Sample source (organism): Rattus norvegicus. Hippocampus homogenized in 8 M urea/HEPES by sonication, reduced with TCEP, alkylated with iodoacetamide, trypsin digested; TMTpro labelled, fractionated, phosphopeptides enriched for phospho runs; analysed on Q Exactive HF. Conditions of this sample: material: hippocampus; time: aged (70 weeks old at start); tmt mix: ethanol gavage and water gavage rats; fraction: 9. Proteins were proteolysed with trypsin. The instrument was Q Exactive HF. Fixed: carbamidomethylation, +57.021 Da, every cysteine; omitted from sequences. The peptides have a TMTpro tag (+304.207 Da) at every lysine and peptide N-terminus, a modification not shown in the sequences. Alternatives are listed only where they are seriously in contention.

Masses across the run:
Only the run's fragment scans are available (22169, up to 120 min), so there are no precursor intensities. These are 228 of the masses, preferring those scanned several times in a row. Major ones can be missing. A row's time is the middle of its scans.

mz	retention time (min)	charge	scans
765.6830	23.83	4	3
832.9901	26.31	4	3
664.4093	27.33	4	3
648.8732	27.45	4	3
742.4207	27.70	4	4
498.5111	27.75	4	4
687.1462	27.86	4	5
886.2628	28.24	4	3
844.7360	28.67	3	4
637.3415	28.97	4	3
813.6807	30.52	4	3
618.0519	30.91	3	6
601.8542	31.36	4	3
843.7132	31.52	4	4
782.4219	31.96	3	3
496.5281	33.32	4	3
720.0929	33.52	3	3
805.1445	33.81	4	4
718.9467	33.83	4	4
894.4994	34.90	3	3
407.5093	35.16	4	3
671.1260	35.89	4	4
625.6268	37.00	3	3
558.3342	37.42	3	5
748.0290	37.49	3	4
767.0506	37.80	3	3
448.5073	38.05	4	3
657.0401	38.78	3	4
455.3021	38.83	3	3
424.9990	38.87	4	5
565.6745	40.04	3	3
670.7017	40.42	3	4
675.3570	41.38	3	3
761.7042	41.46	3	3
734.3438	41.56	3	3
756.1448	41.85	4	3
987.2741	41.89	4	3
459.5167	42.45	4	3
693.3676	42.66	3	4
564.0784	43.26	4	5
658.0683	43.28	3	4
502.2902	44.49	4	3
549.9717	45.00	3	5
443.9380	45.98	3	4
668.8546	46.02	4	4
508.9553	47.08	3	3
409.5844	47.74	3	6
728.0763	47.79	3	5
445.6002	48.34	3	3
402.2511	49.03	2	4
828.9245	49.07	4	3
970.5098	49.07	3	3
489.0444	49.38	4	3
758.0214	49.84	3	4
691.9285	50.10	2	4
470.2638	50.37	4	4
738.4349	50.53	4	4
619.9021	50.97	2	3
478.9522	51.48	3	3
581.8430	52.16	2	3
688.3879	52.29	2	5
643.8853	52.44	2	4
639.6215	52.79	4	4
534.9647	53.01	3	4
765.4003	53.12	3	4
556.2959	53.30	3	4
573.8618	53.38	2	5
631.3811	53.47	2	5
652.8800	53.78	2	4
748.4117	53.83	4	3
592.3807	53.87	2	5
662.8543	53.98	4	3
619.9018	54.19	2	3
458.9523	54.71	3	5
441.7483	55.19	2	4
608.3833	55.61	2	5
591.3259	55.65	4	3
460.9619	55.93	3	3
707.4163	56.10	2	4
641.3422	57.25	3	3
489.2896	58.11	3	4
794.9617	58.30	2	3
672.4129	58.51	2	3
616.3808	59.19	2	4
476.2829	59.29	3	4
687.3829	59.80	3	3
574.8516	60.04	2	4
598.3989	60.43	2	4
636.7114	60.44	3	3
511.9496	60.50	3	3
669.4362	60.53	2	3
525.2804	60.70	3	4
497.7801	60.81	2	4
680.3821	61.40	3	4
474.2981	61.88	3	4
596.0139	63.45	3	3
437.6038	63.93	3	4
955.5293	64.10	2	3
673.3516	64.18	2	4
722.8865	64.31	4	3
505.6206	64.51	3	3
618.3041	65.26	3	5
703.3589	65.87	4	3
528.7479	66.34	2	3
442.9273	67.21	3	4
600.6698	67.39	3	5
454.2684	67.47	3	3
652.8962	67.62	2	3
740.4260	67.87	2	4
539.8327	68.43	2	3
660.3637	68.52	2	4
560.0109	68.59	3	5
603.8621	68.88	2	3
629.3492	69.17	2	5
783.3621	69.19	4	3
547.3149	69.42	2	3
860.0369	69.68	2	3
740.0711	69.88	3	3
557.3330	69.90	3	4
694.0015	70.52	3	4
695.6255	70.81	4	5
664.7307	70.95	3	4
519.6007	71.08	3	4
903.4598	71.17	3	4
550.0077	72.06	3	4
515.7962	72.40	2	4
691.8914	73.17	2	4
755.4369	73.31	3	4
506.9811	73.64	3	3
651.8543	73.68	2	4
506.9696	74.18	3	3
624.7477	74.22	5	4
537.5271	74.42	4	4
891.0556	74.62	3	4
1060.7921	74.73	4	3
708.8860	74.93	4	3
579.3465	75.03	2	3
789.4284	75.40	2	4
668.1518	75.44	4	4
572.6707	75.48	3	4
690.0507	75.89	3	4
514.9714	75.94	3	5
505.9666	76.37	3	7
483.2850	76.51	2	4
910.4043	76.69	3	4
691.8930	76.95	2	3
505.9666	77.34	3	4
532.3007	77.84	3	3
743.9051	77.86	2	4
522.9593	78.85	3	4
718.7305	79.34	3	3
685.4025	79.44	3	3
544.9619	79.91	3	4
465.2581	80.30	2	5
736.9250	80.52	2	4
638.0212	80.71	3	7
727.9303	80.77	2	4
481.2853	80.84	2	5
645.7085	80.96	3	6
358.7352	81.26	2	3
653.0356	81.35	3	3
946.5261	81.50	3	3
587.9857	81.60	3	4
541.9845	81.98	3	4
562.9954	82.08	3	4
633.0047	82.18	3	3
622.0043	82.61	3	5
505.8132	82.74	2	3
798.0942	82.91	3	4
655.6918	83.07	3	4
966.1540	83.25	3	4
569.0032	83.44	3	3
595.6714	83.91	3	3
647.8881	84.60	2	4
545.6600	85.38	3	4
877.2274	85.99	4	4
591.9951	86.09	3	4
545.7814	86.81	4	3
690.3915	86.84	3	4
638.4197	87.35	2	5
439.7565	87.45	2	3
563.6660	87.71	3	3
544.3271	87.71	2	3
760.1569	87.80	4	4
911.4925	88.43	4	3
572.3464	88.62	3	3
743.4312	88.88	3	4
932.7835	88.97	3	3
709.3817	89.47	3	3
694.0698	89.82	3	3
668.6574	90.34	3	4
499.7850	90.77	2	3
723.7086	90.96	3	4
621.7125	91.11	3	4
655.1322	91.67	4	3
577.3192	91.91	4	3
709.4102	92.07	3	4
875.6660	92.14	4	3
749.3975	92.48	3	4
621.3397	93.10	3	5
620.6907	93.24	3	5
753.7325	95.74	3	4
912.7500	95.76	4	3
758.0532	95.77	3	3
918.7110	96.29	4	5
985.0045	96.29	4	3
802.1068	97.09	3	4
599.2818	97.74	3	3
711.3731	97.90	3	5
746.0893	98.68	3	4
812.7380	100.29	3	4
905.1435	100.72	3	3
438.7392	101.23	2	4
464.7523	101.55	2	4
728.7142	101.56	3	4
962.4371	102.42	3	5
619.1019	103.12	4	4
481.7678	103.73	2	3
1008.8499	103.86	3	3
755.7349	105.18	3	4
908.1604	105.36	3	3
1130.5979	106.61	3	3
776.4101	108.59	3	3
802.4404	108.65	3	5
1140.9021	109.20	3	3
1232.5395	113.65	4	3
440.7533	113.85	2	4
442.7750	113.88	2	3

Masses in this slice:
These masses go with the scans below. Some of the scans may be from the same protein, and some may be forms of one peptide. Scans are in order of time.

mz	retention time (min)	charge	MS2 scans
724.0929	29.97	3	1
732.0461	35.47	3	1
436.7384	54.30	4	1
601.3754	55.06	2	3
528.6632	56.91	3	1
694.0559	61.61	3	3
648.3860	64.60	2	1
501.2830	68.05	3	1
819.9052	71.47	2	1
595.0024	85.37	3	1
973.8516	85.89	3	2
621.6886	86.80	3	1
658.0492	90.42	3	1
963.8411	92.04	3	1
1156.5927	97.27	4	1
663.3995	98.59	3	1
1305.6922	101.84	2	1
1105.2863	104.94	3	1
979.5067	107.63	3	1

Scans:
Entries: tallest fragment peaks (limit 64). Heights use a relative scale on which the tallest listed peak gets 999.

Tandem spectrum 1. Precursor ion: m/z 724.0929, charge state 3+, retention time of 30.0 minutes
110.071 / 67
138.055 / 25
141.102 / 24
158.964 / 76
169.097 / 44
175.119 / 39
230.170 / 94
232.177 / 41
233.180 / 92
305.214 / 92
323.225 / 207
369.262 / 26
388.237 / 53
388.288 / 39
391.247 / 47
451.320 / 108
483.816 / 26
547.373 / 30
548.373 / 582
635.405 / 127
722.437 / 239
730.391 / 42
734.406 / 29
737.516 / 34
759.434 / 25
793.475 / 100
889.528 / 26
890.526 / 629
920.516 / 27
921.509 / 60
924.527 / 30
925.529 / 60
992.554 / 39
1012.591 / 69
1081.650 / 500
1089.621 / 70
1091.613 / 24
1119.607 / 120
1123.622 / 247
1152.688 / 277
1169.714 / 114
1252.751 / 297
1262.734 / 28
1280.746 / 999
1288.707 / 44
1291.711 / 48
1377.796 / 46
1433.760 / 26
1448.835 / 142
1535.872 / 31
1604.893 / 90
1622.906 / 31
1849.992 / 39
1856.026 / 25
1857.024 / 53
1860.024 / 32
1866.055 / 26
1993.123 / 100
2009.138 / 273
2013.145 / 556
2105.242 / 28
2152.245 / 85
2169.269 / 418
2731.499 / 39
Possible identities: {"KQTDAQPASSPK": "confident"}
Protein: Glutamate receptor-interacting protein 1 (Grip1, P97879)
Fragment annotation: [(451.32, "y1"), (548.37, "y2"), (635.41, "y3"), (722.44, "y4"), (793.48, "y5"), (890.53, "y6"), (1089.62, "y8"), (1433.76, "y11"), (737.52, "b1"), (369.26, "b1 2+"), (483.82, "b3 2+"), (1081.65, "b4"), (1152.69, "b5"), (1280.75, "b6"), (1377.80, "b7"), (1448.84, "b8"), (1535.87, "b9"), (1622.91, "b10"), (388.24, "y5-H2O 2+"), (1262.73, "b6-H2O"), (759.43, "b9-H2O 2+"), (1604.89, "b10-H2O"), (1252.75, "a6"), (141.10, "int. PA-CO"), (169.10, "int. PA"), (305.21, "cleaved tag")]

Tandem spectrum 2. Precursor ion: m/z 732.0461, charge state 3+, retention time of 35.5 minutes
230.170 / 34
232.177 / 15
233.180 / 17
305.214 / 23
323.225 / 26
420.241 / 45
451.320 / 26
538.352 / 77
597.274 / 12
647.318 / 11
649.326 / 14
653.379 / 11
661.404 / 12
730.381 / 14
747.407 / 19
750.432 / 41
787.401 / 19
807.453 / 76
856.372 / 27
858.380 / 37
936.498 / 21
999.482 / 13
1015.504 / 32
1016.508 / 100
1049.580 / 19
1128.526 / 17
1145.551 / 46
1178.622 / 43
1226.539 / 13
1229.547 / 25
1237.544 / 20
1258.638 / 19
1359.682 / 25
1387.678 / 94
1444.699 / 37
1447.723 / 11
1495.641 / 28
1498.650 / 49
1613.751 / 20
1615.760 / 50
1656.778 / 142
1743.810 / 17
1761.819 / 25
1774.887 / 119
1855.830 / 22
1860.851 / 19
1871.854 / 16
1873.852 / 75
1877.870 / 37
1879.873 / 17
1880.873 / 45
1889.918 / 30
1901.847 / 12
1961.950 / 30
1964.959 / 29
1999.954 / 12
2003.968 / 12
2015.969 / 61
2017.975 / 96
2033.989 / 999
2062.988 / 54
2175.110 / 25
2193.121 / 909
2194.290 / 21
Possible identities: {"DGGGRGPDELEGPDSK": "confident"}
Protein: Protein PRRC2A (Prrc2a, Q6MG48)
Fragment annotation: [(451.32, "y1"), (538.35, "y2"), (653.38, "y3"), (750.43, "y4"), (807.45, "y5"), (936.50, "y6"), (1049.58, "y7"), (1178.62, "y8"), (1447.72, "y11"), (1774.89, "y15"), (420.24, "b1"), (747.41, "b5"), (1016.51, "b8"), (1145.55, "b9"), (1258.64, "b10"), (1387.68, "b11"), (1444.70, "b12"), (1656.78, "b14"), (1743.81, "b15"), (730.38, "b5-NH3"), (787.40, "b6-NH3"), (999.48, "b8-NH3"), (1128.53, "b9-NH3"), (1359.68, "a11"), (305.21, "cleaved tag")]

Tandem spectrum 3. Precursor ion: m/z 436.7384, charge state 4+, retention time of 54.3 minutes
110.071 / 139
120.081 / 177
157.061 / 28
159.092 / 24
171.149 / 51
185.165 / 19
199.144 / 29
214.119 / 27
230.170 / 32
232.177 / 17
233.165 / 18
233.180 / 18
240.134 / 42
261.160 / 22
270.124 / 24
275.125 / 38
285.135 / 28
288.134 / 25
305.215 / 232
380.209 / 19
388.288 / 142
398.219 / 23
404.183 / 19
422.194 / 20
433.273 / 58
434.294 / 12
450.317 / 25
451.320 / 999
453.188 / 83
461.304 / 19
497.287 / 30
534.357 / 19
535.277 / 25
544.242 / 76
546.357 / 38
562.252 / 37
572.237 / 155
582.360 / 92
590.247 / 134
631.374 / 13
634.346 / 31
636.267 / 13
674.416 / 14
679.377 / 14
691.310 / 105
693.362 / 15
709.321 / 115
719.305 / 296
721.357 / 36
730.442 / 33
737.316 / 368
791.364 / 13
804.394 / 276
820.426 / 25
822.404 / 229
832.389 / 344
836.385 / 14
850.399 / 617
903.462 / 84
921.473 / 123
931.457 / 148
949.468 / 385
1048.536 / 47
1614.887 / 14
Possible identities: unknown

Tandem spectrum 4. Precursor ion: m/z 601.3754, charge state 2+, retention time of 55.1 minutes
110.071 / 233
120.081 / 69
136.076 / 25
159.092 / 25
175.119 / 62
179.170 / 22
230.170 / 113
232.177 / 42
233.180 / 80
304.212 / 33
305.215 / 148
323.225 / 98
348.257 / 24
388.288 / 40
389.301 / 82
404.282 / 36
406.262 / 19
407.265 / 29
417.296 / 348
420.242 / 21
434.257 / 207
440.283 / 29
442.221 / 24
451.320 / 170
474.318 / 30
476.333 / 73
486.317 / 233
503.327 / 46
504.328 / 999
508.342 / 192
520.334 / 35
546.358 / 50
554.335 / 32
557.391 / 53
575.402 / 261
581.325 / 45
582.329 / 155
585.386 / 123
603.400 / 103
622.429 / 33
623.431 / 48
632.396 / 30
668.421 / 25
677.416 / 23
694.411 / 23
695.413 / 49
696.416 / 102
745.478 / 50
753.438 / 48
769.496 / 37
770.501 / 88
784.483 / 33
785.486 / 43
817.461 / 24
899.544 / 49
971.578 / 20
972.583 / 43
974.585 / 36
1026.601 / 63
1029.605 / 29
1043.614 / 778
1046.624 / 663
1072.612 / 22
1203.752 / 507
Possible identities: no confident match

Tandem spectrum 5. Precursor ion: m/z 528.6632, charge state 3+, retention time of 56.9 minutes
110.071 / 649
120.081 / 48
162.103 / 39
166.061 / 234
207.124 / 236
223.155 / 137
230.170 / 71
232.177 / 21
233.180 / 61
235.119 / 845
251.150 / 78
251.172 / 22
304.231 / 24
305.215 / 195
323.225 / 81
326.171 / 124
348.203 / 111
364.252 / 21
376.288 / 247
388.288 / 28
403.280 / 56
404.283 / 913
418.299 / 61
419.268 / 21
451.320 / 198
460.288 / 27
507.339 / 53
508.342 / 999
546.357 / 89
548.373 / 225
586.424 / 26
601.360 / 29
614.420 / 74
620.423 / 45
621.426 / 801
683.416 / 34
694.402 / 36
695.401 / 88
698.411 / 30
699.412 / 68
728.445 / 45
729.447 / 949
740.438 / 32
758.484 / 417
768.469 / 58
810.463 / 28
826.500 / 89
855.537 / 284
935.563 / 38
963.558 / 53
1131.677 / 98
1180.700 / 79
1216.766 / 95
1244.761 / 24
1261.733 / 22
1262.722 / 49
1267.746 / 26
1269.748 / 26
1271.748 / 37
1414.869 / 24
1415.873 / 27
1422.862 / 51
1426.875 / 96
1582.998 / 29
Possible identities: {"VPLDPHIGK": "confident"}
Protein: Cytosolic Fe-S cluster assembly factor NUBP1 (Nubp1, Q5I0L4)
Fragment annotation: [(451.32, "y1"), (508.34, "y2"), (621.43, "y3"), (758.48, "y4"), (855.54, "y5"), (1180.70, "y8"), (404.28, "b1"), (614.42, "b3"), (729.45, "b4"), (826.50, "b5"), (963.56, "b6"), (376.29, "a1"), (586.42, "a3"), (935.56, "a6"), (207.12, "int. PH-CO"), (223.16, "int. HI-CO"), (235.12, "int. PH"), (251.15, "int. HI"), (326.17, "int. PLD"), (348.20, "int. PHI"), (110.07, "H immonium"), (305.22, "cleaved tag")]

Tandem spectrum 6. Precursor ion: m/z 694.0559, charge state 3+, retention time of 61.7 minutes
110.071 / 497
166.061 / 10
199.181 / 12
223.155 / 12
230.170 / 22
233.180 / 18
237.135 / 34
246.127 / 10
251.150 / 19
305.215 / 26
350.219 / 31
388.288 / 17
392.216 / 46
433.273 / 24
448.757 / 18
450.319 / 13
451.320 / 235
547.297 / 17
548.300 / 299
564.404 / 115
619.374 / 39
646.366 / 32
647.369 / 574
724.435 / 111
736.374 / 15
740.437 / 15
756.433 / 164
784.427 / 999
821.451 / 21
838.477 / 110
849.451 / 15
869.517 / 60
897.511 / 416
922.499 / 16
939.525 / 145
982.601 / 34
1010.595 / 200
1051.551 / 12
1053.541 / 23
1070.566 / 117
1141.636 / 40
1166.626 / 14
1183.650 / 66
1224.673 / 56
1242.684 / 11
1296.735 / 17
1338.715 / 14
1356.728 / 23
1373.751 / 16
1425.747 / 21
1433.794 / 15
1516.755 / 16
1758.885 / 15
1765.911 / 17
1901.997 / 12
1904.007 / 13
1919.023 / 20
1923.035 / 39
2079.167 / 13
Possible identities: {"QDVHLLMTNCIK": "confident"}
Protein: AP-1 complex subunit gamma (Ap1g1, A0A8I5Y697)
Fragment annotation: [(451.32, "y1"), (564.40, "y2"), (724.44, "y3"), (838.48, "y4"), (939.53, "y5"), (1070.57, "y6"), (1183.65, "y7"), (1296.74, "y8"), (1433.79, "y9"), (433.27, "b1"), (548.30, "b2"), (647.37, "b3"), (784.43, "b4"), (897.51, "b5"), (1010.60, "b6"), (1141.64, "b7"), (1242.68, "b8"), (1356.73, "b9"), (1516.76, "b10"), (821.45, "y4-NH3"), (922.50, "y5-NH3"), (1053.54, "y6-NH3"), (1166.63, "y7-NH3"), (1224.67, "b8-H2O"), (1338.72, "b9-H2O"), (619.37, "a3"), (756.43, "a4"), (869.52, "a5"), (982.60, "a6"), (223.16, "int. HL-CO"), (237.14, "int. VH"), (251.15, "int. HL"), (350.22, "int. VHL"), (110.07, "H immonium"), (305.22, "cleaved tag")]

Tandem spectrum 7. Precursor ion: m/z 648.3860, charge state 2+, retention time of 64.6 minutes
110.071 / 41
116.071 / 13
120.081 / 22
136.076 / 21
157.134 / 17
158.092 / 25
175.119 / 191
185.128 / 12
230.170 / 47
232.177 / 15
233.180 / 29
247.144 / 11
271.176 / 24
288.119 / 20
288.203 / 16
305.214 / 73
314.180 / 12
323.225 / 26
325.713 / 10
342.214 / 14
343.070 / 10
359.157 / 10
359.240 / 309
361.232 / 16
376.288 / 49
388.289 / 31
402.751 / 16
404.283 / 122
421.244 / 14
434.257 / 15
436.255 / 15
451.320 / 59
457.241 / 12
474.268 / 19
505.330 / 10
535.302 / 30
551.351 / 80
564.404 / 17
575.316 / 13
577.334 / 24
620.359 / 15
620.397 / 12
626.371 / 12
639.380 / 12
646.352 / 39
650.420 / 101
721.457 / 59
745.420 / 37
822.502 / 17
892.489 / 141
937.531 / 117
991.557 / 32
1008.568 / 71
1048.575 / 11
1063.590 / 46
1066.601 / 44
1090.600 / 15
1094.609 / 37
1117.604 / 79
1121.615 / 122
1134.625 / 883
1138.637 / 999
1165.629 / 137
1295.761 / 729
Possible identities: {"VFVATDAIR": "confident"}
Protein: GDP-fucose protein O-fucosyltransferase 2 (Pofut2, D3ZUN5)
Fragment annotation: [(175.12, "y1"), (288.20, "y2"), (359.24, "y3"), (474.27, "y4"), (575.32, "y5"), (646.35, "y6"), (745.42, "y7"), (892.49, "y8"), (404.28, "b1"), (551.35, "b2"), (650.42, "b3"), (721.46, "b4"), (822.50, "b5"), (937.53, "b6"), (1008.57, "b7"), (158.09, "y1-NH3"), (271.18, "y2-NH3"), (342.21, "y3-NH3"), (457.24, "y4-NH3"), (376.29, "a1"), (639.38, "parent-H2O 2+"), (1295.76, "parent"), (288.12, "int. ATD"), (359.16, "int. ATDA"), (120.08, "F immonium"), (305.21, "cleaved tag")]

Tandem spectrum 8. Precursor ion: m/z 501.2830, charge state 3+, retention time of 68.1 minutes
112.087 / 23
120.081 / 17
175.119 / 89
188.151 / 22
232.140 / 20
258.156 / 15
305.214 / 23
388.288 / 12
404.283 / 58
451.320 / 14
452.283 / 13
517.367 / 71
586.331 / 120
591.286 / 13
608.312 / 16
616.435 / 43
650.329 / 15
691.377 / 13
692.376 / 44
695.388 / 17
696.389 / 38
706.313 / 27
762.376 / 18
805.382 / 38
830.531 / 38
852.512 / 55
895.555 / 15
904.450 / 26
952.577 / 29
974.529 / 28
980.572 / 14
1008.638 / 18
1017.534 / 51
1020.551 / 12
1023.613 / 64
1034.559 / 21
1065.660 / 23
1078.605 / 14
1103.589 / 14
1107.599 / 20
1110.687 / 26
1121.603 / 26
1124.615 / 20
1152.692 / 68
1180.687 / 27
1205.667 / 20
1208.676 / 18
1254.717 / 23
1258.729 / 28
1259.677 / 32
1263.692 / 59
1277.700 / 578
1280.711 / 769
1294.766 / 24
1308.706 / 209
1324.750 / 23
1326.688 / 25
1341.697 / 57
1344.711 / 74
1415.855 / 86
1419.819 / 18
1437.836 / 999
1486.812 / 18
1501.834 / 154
Possible identities: {"VLVVDQLSM[+15.9949]R with a sodium ion in place of a proton (+21.982 Da) (unlocalised)": "tentative"}
Protein: Syntaxin-binding protein 1 (Stxbp1, P61765), if the peptide is right
Fragment annotation: [(175.12, "y1"), (650.33, "y5"), (404.28, "b1"), (517.37, "b2"), (616.44, "b3"), (852.51, "b5"), (980.57, "b6"), (1180.69, "b8"), (258.16, "y2-CH4SO"), (586.33, "y5-CH4SO"), (1034.56, "y9-CH4SO"), (952.58, "a6"), (1152.69, "a8"), (1501.83, "parent"), (112.09, "R-NH3 immonium"), (305.21, "cleaved tag")]

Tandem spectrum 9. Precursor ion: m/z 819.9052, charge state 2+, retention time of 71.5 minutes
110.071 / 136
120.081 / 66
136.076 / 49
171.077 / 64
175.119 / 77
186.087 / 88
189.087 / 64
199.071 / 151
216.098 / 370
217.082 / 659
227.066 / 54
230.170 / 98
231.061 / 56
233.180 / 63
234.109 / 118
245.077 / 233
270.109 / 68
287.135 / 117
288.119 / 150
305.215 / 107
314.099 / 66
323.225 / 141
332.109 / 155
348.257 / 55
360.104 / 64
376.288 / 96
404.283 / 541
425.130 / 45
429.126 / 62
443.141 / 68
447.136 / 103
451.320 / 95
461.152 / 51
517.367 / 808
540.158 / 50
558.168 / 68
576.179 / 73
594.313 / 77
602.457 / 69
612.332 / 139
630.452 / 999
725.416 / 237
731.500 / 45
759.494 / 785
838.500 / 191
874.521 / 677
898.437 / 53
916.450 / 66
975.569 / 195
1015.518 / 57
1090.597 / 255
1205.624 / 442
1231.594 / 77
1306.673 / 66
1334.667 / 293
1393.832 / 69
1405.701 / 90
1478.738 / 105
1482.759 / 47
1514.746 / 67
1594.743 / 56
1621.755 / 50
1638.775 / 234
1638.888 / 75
Possible identities: {"VLIEDTDDEANT": "confident"}
Protein: Solute carrier family 53 member 1 (Xpr1, A6ICY8)
Fragment annotation: [(234.11, "y2"), (404.28, "b1"), (517.37, "b2"), (630.45, "b3"), (759.49, "b4"), (874.52, "b5"), (975.57, "b6"), (1090.60, "b7"), (1205.62, "b8"), (1334.67, "b9"), (1405.70, "b10"), (216.10, "y2-H2O"), (217.08, "y2-NH3"), (287.14, "y3-H2O"), (288.12, "y3-NH3"), (376.29, "a1"), (602.46, "a3"), (731.50, "a4"), (1306.67, "a9"), (186.09, "int. AN"), (227.07, "int. ED-H2O"), (231.06, "int. DD"), (245.08, "int. ED"), (314.10, "int. DTD-H2O"), (332.11, "int. DTD"), (360.10, "int. DDE"), (447.14, "int. DTDD"), (461.15, "int. EDTD"), (305.22, "cleaved tag")]

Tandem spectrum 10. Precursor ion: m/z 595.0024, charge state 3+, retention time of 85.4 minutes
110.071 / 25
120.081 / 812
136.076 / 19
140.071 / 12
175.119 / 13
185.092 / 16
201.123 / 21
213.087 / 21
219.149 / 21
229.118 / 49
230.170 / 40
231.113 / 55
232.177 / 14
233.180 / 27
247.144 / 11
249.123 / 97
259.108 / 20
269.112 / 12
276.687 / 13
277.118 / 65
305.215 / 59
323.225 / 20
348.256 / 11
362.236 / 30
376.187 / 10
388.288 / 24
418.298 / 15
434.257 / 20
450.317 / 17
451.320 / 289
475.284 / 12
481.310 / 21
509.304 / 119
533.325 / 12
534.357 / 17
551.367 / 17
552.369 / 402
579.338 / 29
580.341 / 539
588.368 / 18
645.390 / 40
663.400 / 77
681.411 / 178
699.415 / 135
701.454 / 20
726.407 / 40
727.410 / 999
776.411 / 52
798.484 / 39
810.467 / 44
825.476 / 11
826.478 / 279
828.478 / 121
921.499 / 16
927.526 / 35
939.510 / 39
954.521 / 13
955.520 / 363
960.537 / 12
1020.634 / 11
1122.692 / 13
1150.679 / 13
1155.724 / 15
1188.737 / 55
Possible identities: {"GFAFVEFETK": "confident"}
Protein: La-related protein 7 (Larp7, Q5XI01)
Fragment annotation: [(451.32, "y1"), (552.37, "y2"), (276.69, "y2 2+"), (681.41, "y3"), (828.48, "y4"), (362.24, "b1"), (509.30, "b2"), (580.34, "b3"), (727.41, "b4"), (826.48, "b5"), (955.52, "b6"), (534.36, "y2-H2O"), (663.40, "y3-H2O"), (810.47, "y4-H2O"), (939.51, "y5-H2O"), (481.31, "a2"), (699.42, "a4"), (798.48, "a5"), (927.53, "a6"), (201.12, "int. VE-CO"), (219.15, "int. FV-CO"), (229.12, "int. VE"), (247.14, "int. FV"), (249.12, "int. EF-CO"), (259.11, "int. EF-H2O"), (277.12, "int. EF"), (376.19, "int. FVE"), (120.08, "F immonium"), (305.22, "cleaved tag")]

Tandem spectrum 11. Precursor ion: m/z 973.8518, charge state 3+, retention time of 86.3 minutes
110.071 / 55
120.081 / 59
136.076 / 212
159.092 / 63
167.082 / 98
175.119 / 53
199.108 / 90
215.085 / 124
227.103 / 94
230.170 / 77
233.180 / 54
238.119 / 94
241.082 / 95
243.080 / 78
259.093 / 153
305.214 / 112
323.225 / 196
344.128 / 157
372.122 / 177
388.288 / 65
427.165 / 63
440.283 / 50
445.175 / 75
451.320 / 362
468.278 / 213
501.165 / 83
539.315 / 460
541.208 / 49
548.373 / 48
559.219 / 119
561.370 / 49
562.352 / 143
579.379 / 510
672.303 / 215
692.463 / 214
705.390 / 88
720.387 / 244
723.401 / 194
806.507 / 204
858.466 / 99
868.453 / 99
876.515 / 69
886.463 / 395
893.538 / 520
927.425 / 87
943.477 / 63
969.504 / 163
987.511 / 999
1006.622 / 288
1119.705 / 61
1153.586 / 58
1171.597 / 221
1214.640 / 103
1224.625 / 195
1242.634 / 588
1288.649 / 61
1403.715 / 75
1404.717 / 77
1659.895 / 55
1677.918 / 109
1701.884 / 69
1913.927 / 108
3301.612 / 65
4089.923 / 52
Possible identities: {"YAPSYTPSAPMDTNLLSNIQK": "confident"}
Protein: Vacuolar protein sorting-associated protein 51 homolog (Vps51, A6HZC7)
Fragment annotation: [(451.32, "y1"), (579.38, "y2"), (692.46, "y3"), (806.51, "y4"), (893.54, "y5"), (1006.62, "y6"), (1119.71, "y7"), (1677.92, "y12"), (468.28, "b1"), (539.32, "b2"), (723.40, "b4"), (886.46, "b5"), (987.51, "b6"), (1171.60, "b8"), (1242.63, "b9"), (1913.93, "b15"), (561.37, "y2-H2O"), (562.35, "y2-NH3"), (876.52, "y5-NH3"), (1659.90, "y12-H2O"), (705.39, "b4-H2O"), (868.45, "b5-H2O"), (969.50, "b6-H2O"), (1153.59, "b8-H2O"), (1224.63, "b9-H2O"), (440.28, "a1"), (858.47, "a5"), (1214.64, "a9"), (199.11, "int. TP"), (344.13, "int. PMD"), (445.18, "int. PMDT"), (559.22, "int. PMDTN"), (672.30, "int. PMDTNL"), (136.08, "Y immonium"), (305.21, "cleaved tag")]

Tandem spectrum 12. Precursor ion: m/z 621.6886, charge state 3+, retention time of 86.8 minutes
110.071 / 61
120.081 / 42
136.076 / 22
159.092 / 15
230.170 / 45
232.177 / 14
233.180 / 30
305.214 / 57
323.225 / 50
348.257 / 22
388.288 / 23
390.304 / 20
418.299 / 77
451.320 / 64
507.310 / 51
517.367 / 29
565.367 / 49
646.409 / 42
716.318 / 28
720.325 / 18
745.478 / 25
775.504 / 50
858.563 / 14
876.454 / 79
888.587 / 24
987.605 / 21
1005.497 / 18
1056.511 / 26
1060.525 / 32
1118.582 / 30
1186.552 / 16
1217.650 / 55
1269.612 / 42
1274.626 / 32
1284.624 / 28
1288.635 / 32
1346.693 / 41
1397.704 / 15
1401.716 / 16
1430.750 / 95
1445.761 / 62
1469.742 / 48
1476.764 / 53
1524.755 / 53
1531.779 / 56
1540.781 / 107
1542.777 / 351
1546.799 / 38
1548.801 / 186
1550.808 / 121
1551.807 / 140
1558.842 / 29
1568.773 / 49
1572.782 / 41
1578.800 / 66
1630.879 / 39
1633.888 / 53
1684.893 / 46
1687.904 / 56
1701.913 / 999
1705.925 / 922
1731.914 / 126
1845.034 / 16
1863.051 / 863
Possible identities: no peptide assigned

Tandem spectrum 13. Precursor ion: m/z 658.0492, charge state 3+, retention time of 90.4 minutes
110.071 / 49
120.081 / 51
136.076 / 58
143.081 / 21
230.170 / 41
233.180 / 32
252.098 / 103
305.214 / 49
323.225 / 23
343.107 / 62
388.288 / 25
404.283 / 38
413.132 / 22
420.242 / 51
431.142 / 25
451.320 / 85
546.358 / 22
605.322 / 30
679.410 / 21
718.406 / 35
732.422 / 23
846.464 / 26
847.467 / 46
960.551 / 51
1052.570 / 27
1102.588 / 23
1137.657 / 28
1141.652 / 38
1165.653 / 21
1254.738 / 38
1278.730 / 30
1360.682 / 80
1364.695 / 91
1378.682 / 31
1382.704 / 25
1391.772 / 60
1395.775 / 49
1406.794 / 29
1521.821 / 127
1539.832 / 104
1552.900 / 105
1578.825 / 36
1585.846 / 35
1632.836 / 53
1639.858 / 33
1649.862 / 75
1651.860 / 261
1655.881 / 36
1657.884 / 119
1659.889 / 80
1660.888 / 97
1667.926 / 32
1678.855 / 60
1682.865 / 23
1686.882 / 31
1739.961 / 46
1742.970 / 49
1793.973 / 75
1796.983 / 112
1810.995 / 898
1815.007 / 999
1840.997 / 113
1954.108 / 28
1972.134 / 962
Possible identities: unknown

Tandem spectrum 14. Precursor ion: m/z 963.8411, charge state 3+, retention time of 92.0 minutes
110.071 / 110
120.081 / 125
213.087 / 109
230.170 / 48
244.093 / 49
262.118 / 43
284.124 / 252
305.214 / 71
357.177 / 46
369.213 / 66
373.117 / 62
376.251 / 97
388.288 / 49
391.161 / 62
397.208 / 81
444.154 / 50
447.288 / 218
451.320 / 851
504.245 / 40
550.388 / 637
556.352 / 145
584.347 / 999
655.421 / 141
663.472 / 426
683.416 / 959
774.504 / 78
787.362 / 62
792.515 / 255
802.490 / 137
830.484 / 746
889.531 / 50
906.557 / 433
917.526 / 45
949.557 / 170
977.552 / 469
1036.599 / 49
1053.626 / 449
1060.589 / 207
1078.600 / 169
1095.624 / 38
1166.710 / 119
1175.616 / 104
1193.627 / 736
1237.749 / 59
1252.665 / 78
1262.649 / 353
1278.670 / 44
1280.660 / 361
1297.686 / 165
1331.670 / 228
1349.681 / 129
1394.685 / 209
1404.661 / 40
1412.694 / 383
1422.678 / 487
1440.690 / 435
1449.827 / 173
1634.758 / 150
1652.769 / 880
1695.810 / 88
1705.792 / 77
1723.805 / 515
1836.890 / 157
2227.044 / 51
Possible identities: {"AAHVFFTDSCPDALFNELVK": "confident"}
Protein: Syntaxin-binding protein 1 (Stxbp1, P61765)
Fragment annotation: [(451.32, "y1"), (550.39, "y2"), (663.47, "y3"), (792.52, "y4"), (906.56, "y5"), (1053.63, "y6"), (1166.71, "y7"), (1237.75, "y8"), (1449.83, "y10"), (376.25, "b1"), (447.29, "b2"), (584.35, "b3"), (683.42, "b4"), (830.48, "b5"), (977.55, "b6"), (1078.60, "b7"), (1193.63, "b8"), (1280.66, "b9"), (1440.69, "b10"), (1652.77, "b12"), (1723.81, "b13"), (1836.89, "b14"), (2227.04, "b17"), (774.50, "y4-H2O"), (889.53, "y5-NH3"), (1036.60, "y6-NH3"), (1060.59, "b7-H2O"), (1175.62, "b8-H2O"), (1262.65, "b9-H2O"), (1422.68, "b10-H2O"), (1634.76, "b12-H2O"), (1705.79, "b13-H2O"), (556.35, "a3"), (655.42, "a4"), (802.49, "a5"), (949.56, "a6"), (1252.67, "a9"), (1412.69, "a10"), (1695.81, "a13"), (213.09, "int. PD"), (244.09, "int. NE"), (262.12, "int. FN"), (284.12, "int. PDA"), (357.18, "int. NEL"), (373.12, "int. CPD"), (391.16, "int. FNE"), (397.21, "int. PDAL"), (444.15, "int. CPDA"), (504.25, "int. LFNE"), (110.07, "H immonium"), (120.08, "F immonium"), (305.21, "cleaved tag")]

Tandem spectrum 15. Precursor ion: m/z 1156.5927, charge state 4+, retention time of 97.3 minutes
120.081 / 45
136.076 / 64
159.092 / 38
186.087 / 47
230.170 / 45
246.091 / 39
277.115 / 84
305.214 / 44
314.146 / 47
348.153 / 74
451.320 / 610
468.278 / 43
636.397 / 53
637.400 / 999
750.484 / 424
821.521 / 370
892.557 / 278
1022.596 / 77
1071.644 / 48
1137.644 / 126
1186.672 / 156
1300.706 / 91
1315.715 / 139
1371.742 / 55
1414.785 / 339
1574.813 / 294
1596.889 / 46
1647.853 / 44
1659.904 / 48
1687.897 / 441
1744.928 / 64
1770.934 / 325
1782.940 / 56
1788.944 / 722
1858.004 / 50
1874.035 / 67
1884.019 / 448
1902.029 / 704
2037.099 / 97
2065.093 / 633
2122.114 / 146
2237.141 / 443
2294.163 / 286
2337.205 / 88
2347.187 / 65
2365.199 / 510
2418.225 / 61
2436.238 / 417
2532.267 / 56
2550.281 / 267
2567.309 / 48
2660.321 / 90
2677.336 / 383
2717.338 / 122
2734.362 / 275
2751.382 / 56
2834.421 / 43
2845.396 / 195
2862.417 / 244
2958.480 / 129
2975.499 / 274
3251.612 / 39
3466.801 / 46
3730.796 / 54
Possible identities: {"YNGKDEVCLTLYGDGAANQGQIFEAYNMAALWK": "confident"}
Protein: Pyruvate dehydrogenase E1 component subunit alpha, somatic form, mitochondrial (Pdha1, P26284)
Fragment annotation: [(451.32, "y1"), (637.40, "y2"), (750.48, "y3"), (821.52, "y4"), (892.56, "y5"), (1137.64, "y7"), (1300.71, "y8"), (1371.74, "y9"), (1647.85, "y11"), (468.28, "b1"), (1071.64, "b4"), (1186.67, "b5"), (1315.72, "b6"), (1414.79, "b7"), (1574.81, "b8"), (1687.90, "b9"), (1788.94, "b10"), (1902.03, "b11"), (2065.09, "b12"), (2122.11, "b13"), (2237.14, "b14"), (2294.16, "b15"), (2365.20, "b16"), (2436.24, "b17"), (2550.28, "b18"), (1770.93, "b10-H2O"), (1884.02, "b11-H2O"), (2347.19, "b16-H2O"), (2418.23, "b17-H2O"), (2532.27, "b18-H2O"), (2660.32, "b19-H2O"), (2717.34, "b20-H2O"), (2845.40, "b21-H2O"), (2958.48, "b22-H2O"), (1659.90, "a9"), (1874.04, "a11"), (2037.10, "a12"), (2337.21, "a16"), (186.09, "int. AN"), (246.09, "int. NM"), (314.15, "int. ANQ"), (348.15, "int. FEA"), (120.08, "F immonium"), (136.08, "Y immonium"), (159.09, "W immonium"), (305.21, "cleaved tag")]

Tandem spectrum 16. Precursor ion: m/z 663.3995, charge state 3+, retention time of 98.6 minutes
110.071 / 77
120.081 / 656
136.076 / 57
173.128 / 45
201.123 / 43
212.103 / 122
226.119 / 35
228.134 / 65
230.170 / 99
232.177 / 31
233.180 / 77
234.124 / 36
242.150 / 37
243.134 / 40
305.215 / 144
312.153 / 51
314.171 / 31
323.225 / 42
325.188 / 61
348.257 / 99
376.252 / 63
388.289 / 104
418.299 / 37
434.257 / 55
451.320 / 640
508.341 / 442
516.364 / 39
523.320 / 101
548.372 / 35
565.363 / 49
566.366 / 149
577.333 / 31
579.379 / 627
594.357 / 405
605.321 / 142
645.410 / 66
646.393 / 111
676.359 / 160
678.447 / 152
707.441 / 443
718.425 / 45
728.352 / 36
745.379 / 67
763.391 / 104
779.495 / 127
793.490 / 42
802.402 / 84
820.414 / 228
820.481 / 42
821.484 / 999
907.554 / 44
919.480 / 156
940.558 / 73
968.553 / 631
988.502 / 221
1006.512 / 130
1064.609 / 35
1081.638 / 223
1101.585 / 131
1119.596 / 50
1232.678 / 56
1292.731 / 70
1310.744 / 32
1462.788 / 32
Possible identities: {"AFALNFLQTVAGK": "confident"}
Protein: Microsomal triglyceride transfer protein large subunit (Mttp, D4A1W8)
Fragment annotation: [(451.32, "y1"), (508.34, "y2"), (579.38, "y3"), (678.45, "y4"), (779.50, "y5"), (907.55, "y6"), (376.25, "b1"), (523.32, "b2"), (594.36, "b3"), (707.44, "b4"), (821.48, "b5"), (968.55, "b6"), (1081.64, "b7"), (1310.74, "b9"), (1064.61, "b7-NH3"), (1292.73, "b9-H2O"), (348.26, "a1"), (566.37, "a3"), (793.49, "a5"), (940.56, "a6"), (173.13, "int. TV-CO"), (201.12, "int. TV"), (228.13, "int. LN"), (242.15, "int. LQ"), (120.08, "F immonium"), (305.22, "cleaved tag")]

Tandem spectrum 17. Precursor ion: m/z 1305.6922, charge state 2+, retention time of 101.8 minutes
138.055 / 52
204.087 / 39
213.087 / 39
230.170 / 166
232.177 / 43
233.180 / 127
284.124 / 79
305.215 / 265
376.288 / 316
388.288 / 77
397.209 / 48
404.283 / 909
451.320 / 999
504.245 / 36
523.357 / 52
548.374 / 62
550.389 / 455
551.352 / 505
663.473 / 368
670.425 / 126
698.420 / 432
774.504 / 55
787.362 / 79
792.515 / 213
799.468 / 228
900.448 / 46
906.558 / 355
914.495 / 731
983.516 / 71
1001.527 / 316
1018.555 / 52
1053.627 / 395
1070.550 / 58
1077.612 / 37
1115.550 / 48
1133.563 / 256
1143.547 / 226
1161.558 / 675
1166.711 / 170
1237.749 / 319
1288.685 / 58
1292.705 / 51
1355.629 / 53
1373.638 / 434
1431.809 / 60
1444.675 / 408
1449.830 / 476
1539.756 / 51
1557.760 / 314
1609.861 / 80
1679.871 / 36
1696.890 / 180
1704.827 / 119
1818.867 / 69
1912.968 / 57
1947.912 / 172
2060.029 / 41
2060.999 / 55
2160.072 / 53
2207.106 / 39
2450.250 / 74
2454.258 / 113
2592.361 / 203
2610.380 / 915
Against scan 14, this peptide measures about 279.13 Da lighter. Recurring here: scan 14's y2, y3, y4, y5, y6, y7, y8 and y10. Shifted by that mass: that scan's b4 to 404.28 (b1 here), b5 to 551.35 (b2 here), b6 to 698.42 (b3 here), b7 to 799.47 (b4 here), b8 to 914.50 (b5 here).
Possible identities: {"VFFTDSCPDALFNELVK": "confident"}
Protein: Syntaxin-binding protein 1 (Stxbp1, P61765)
Fragment annotation: [(451.32, "y1"), (550.39, "y2"), (663.47, "y3"), (792.52, "y4"), (906.56, "y5"), (1053.63, "y6"), (1166.71, "y7"), (1237.75, "y8"), (1449.83, "y10"), (1609.86, "y11"), (1696.89, "y12"), (1912.97, "y14"), (2060.03, "y15"), (2207.11, "y16"), (404.28, "b1"), (551.35, "b2"), (698.42, "b3"), (799.47, "b4"), (914.50, "b5"), (1001.53, "b6"), (1161.56, "b7"), (1373.64, "b9"), (1444.68, "b10"), (1557.76, "b11"), (1704.83, "b12"), (1818.87, "b13"), (1947.91, "b14"), (2061.00, "b15"), (2160.07, "b16"), (774.50, "y4-H2O"), (1431.81, "y10-H2O"), (1679.87, "y12-NH3"), (983.52, "b6-H2O"), (1143.55, "b7-H2O"), (1355.63, "b9-H2O"), (1539.76, "b11-H2O"), (376.29, "a1"), (523.36, "a2"), (670.43, "a3"), (1133.56, "a7"), (2610.38, "parent"), (213.09, "int. PD"), (284.12, "int. PDA"), (397.21, "int. PDAL"), (504.25, "int. LFNE"), (305.22, "cleaved tag")]

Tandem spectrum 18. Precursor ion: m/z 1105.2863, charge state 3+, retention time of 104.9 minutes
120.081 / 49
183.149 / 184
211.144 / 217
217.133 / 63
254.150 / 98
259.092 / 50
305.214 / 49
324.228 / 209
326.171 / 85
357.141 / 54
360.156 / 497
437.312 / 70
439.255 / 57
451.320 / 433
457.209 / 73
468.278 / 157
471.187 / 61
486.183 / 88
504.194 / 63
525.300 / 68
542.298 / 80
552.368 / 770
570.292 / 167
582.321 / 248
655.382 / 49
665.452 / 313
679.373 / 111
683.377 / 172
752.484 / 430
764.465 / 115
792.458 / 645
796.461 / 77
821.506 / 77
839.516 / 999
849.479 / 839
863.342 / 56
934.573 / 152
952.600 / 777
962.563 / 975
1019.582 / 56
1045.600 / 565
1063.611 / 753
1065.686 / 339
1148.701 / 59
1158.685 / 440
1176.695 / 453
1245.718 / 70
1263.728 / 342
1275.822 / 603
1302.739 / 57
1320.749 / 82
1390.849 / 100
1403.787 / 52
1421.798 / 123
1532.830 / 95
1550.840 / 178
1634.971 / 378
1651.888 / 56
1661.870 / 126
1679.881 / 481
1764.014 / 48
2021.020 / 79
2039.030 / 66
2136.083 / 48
Possible identities: {"YGGPLGITISGTEEPFDPIIISSLTK": "confident"}
Protein: Glutamate receptor-interacting protein 1 (Grip1, P97879)
Fragment annotation: [(451.32, "y1"), (552.37, "y2"), (665.45, "y3"), (752.48, "y4"), (839.52, "y5"), (952.60, "y6"), (1065.69, "y7"), (1275.82, "y9"), (1390.85, "y10"), (1634.97, "y12"), (1764.01, "y13"), (468.28, "b1"), (525.30, "b2"), (582.32, "b3"), (679.37, "b4"), (792.46, "b5"), (849.48, "b6"), (962.56, "b7"), (1063.61, "b8"), (1176.70, "b9"), (1263.73, "b10"), (1320.75, "b11"), (1421.80, "b12"), (1550.84, "b13"), (1679.88, "b14"), (2039.03, "b17"), (2136.08, "b18"), (324.23, "y3-H2O 2+"), (821.51, "y5-H2O"), (1045.60, "b8-H2O"), (1158.69, "b9-H2O"), (1245.72, "b10-H2O"), (1302.74, "b11-H2O"), (1403.79, "b12-H2O"), (1532.83, "b13-H2O"), (1661.87, "b14-H2O"), (2021.02, "b17-H2O"), (764.47, "a5"), (934.57, "a7"), (1148.70, "a9"), (1651.89, "a14"), (183.15, "int. PL-CO"), (211.14, "int. PL"), (259.09, "int. EE"), (326.17, "int. DPI"), (360.16, "int. PFD"), (437.31, "int. PIII"), (439.26, "int. DPII"), (457.21, "int. PFDP"), (570.29, "int. PFDPI"), (683.38, "int. PFDPII"), (120.08, "F immonium"), (305.21, "cleaved tag")]

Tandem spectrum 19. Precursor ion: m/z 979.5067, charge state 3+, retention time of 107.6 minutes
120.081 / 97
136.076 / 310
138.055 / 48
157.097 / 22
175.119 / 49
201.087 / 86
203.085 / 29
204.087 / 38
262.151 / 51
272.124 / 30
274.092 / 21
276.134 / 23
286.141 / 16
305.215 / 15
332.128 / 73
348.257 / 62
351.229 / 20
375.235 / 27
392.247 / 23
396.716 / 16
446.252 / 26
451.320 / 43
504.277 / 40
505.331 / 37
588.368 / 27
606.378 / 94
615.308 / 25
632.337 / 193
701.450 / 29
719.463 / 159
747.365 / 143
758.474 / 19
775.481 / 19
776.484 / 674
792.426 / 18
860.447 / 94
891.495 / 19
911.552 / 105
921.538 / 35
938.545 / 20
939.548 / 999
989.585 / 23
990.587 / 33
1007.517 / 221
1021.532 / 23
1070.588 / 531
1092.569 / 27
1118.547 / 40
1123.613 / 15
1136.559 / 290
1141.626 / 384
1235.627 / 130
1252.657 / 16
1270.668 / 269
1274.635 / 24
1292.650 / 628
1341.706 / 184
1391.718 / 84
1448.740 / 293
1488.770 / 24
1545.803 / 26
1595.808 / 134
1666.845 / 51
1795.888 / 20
Possible identities: {"SLTLGYMAEAFGVGVEFIDQELSR": "confident"}
Protein: 26S proteasome non-ATPase regulatory subunit 6 (Psmd6, Q6PCT9)
Fragment annotation: [(175.12, "y1"), (262.15, "y2"), (375.24, "y3"), (504.28, "y4"), (632.34, "y5"), (747.37, "y6"), (860.45, "y7"), (1007.52, "y8"), (1136.56, "y9"), (1235.63, "y10"), (1292.65, "y11"), (1391.72, "y12"), (1448.74, "y13"), (1595.81, "y14"), (1666.85, "y15"), (1795.89, "y16"), (392.25, "b1"), (505.33, "b2"), (606.38, "b3"), (719.46, "b4"), (776.48, "b5"), (939.55, "b6"), (1070.59, "b7"), (1141.63, "b8"), (1270.67, "b9"), (1341.71, "b10"), (1488.77, "b11"), (1545.80, "b12"), (615.31, "y5-NH3"), (1118.55, "y9-H2O"), (1274.64, "y11-H2O"), (588.37, "b3-H2O"), (701.45, "b4-H2O"), (758.47, "b5-H2O"), (921.54, "b6-H2O"), (1123.61, "b8-H2O"), (1252.66, "b9-H2O"), (911.55, "a6"), (157.10, "int. GV"), (201.09, "int. AE"), (203.09, "int. MA"), (272.12, "int. AEA"), (276.13, "int. AFG"), (286.14, "int. GVE"), (332.13, "int. MAE"), (120.08, "F immonium"), (136.08, "Y immonium"), (305.22, "cleaved tag")]

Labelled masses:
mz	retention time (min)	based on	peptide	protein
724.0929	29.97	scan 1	KQTDAQPASSPK	Grip1
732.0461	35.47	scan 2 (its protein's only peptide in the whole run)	DGGGRGPDELEGPDSK	Prrc2a (rests on one peptide)
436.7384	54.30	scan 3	not assigned	-
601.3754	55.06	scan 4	not assigned	-
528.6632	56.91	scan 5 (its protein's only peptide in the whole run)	VPLDPHIGK	Nubp1 (rests on one peptide)
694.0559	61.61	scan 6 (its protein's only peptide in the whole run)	QDVHLLMTNCIK	Ap1g1 (rests on one peptide)
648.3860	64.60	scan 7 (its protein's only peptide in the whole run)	VFVATDAIR	Pofut2 (rests on one peptide)
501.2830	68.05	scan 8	VLVVDQLSM[+15.9949]R + a sodium ion in place of a proton (+21.982 Da) (site open) (only a guess)	Stxbp1, if the peptide is right
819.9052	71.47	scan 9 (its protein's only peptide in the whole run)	VLIEDTDDEANT	Xpr1 (rests on one peptide)
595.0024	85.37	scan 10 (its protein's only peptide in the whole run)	GFAFVEFETK	Larp7 (rests on one peptide)
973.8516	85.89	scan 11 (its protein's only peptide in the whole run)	YAPSYTPSAPMDTNLLSNIQK	Vps51 (rests on one peptide)
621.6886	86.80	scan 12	not assigned	-
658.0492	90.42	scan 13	not assigned	-
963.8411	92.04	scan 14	AAHVFFTDSCPDALFNELVK	Stxbp1
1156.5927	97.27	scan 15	YNGKDEVCLTLYGDGAANQGQIFEAYNMAALWK	Pdha1
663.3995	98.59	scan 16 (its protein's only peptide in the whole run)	AFALNFLQTVAGK	Mttp (rests on one peptide)
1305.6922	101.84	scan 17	VFFTDSCPDALFNELVK	Stxbp1
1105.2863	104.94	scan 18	YGGPLGITISGTEEPFDPIIISSLTK	Grip1
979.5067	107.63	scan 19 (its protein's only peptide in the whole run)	SLTLGYMAEAFGVGVEFIDQELSR	Psmd6 (rests on one peptide)

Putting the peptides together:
- Scans 1 and 18: 2 peptides of Glutamate receptor-interacting protein 1 (Grip1, P97879). These scans cover residues 678-703 and 752-763 of its 1112 residues.
- Scans 14 and 17: 2 peptides of Syntaxin-binding protein 1 (Stxbp1, P61765). These scans cover residues 101-120 of its 594 residues. Scan 8 may belong here too.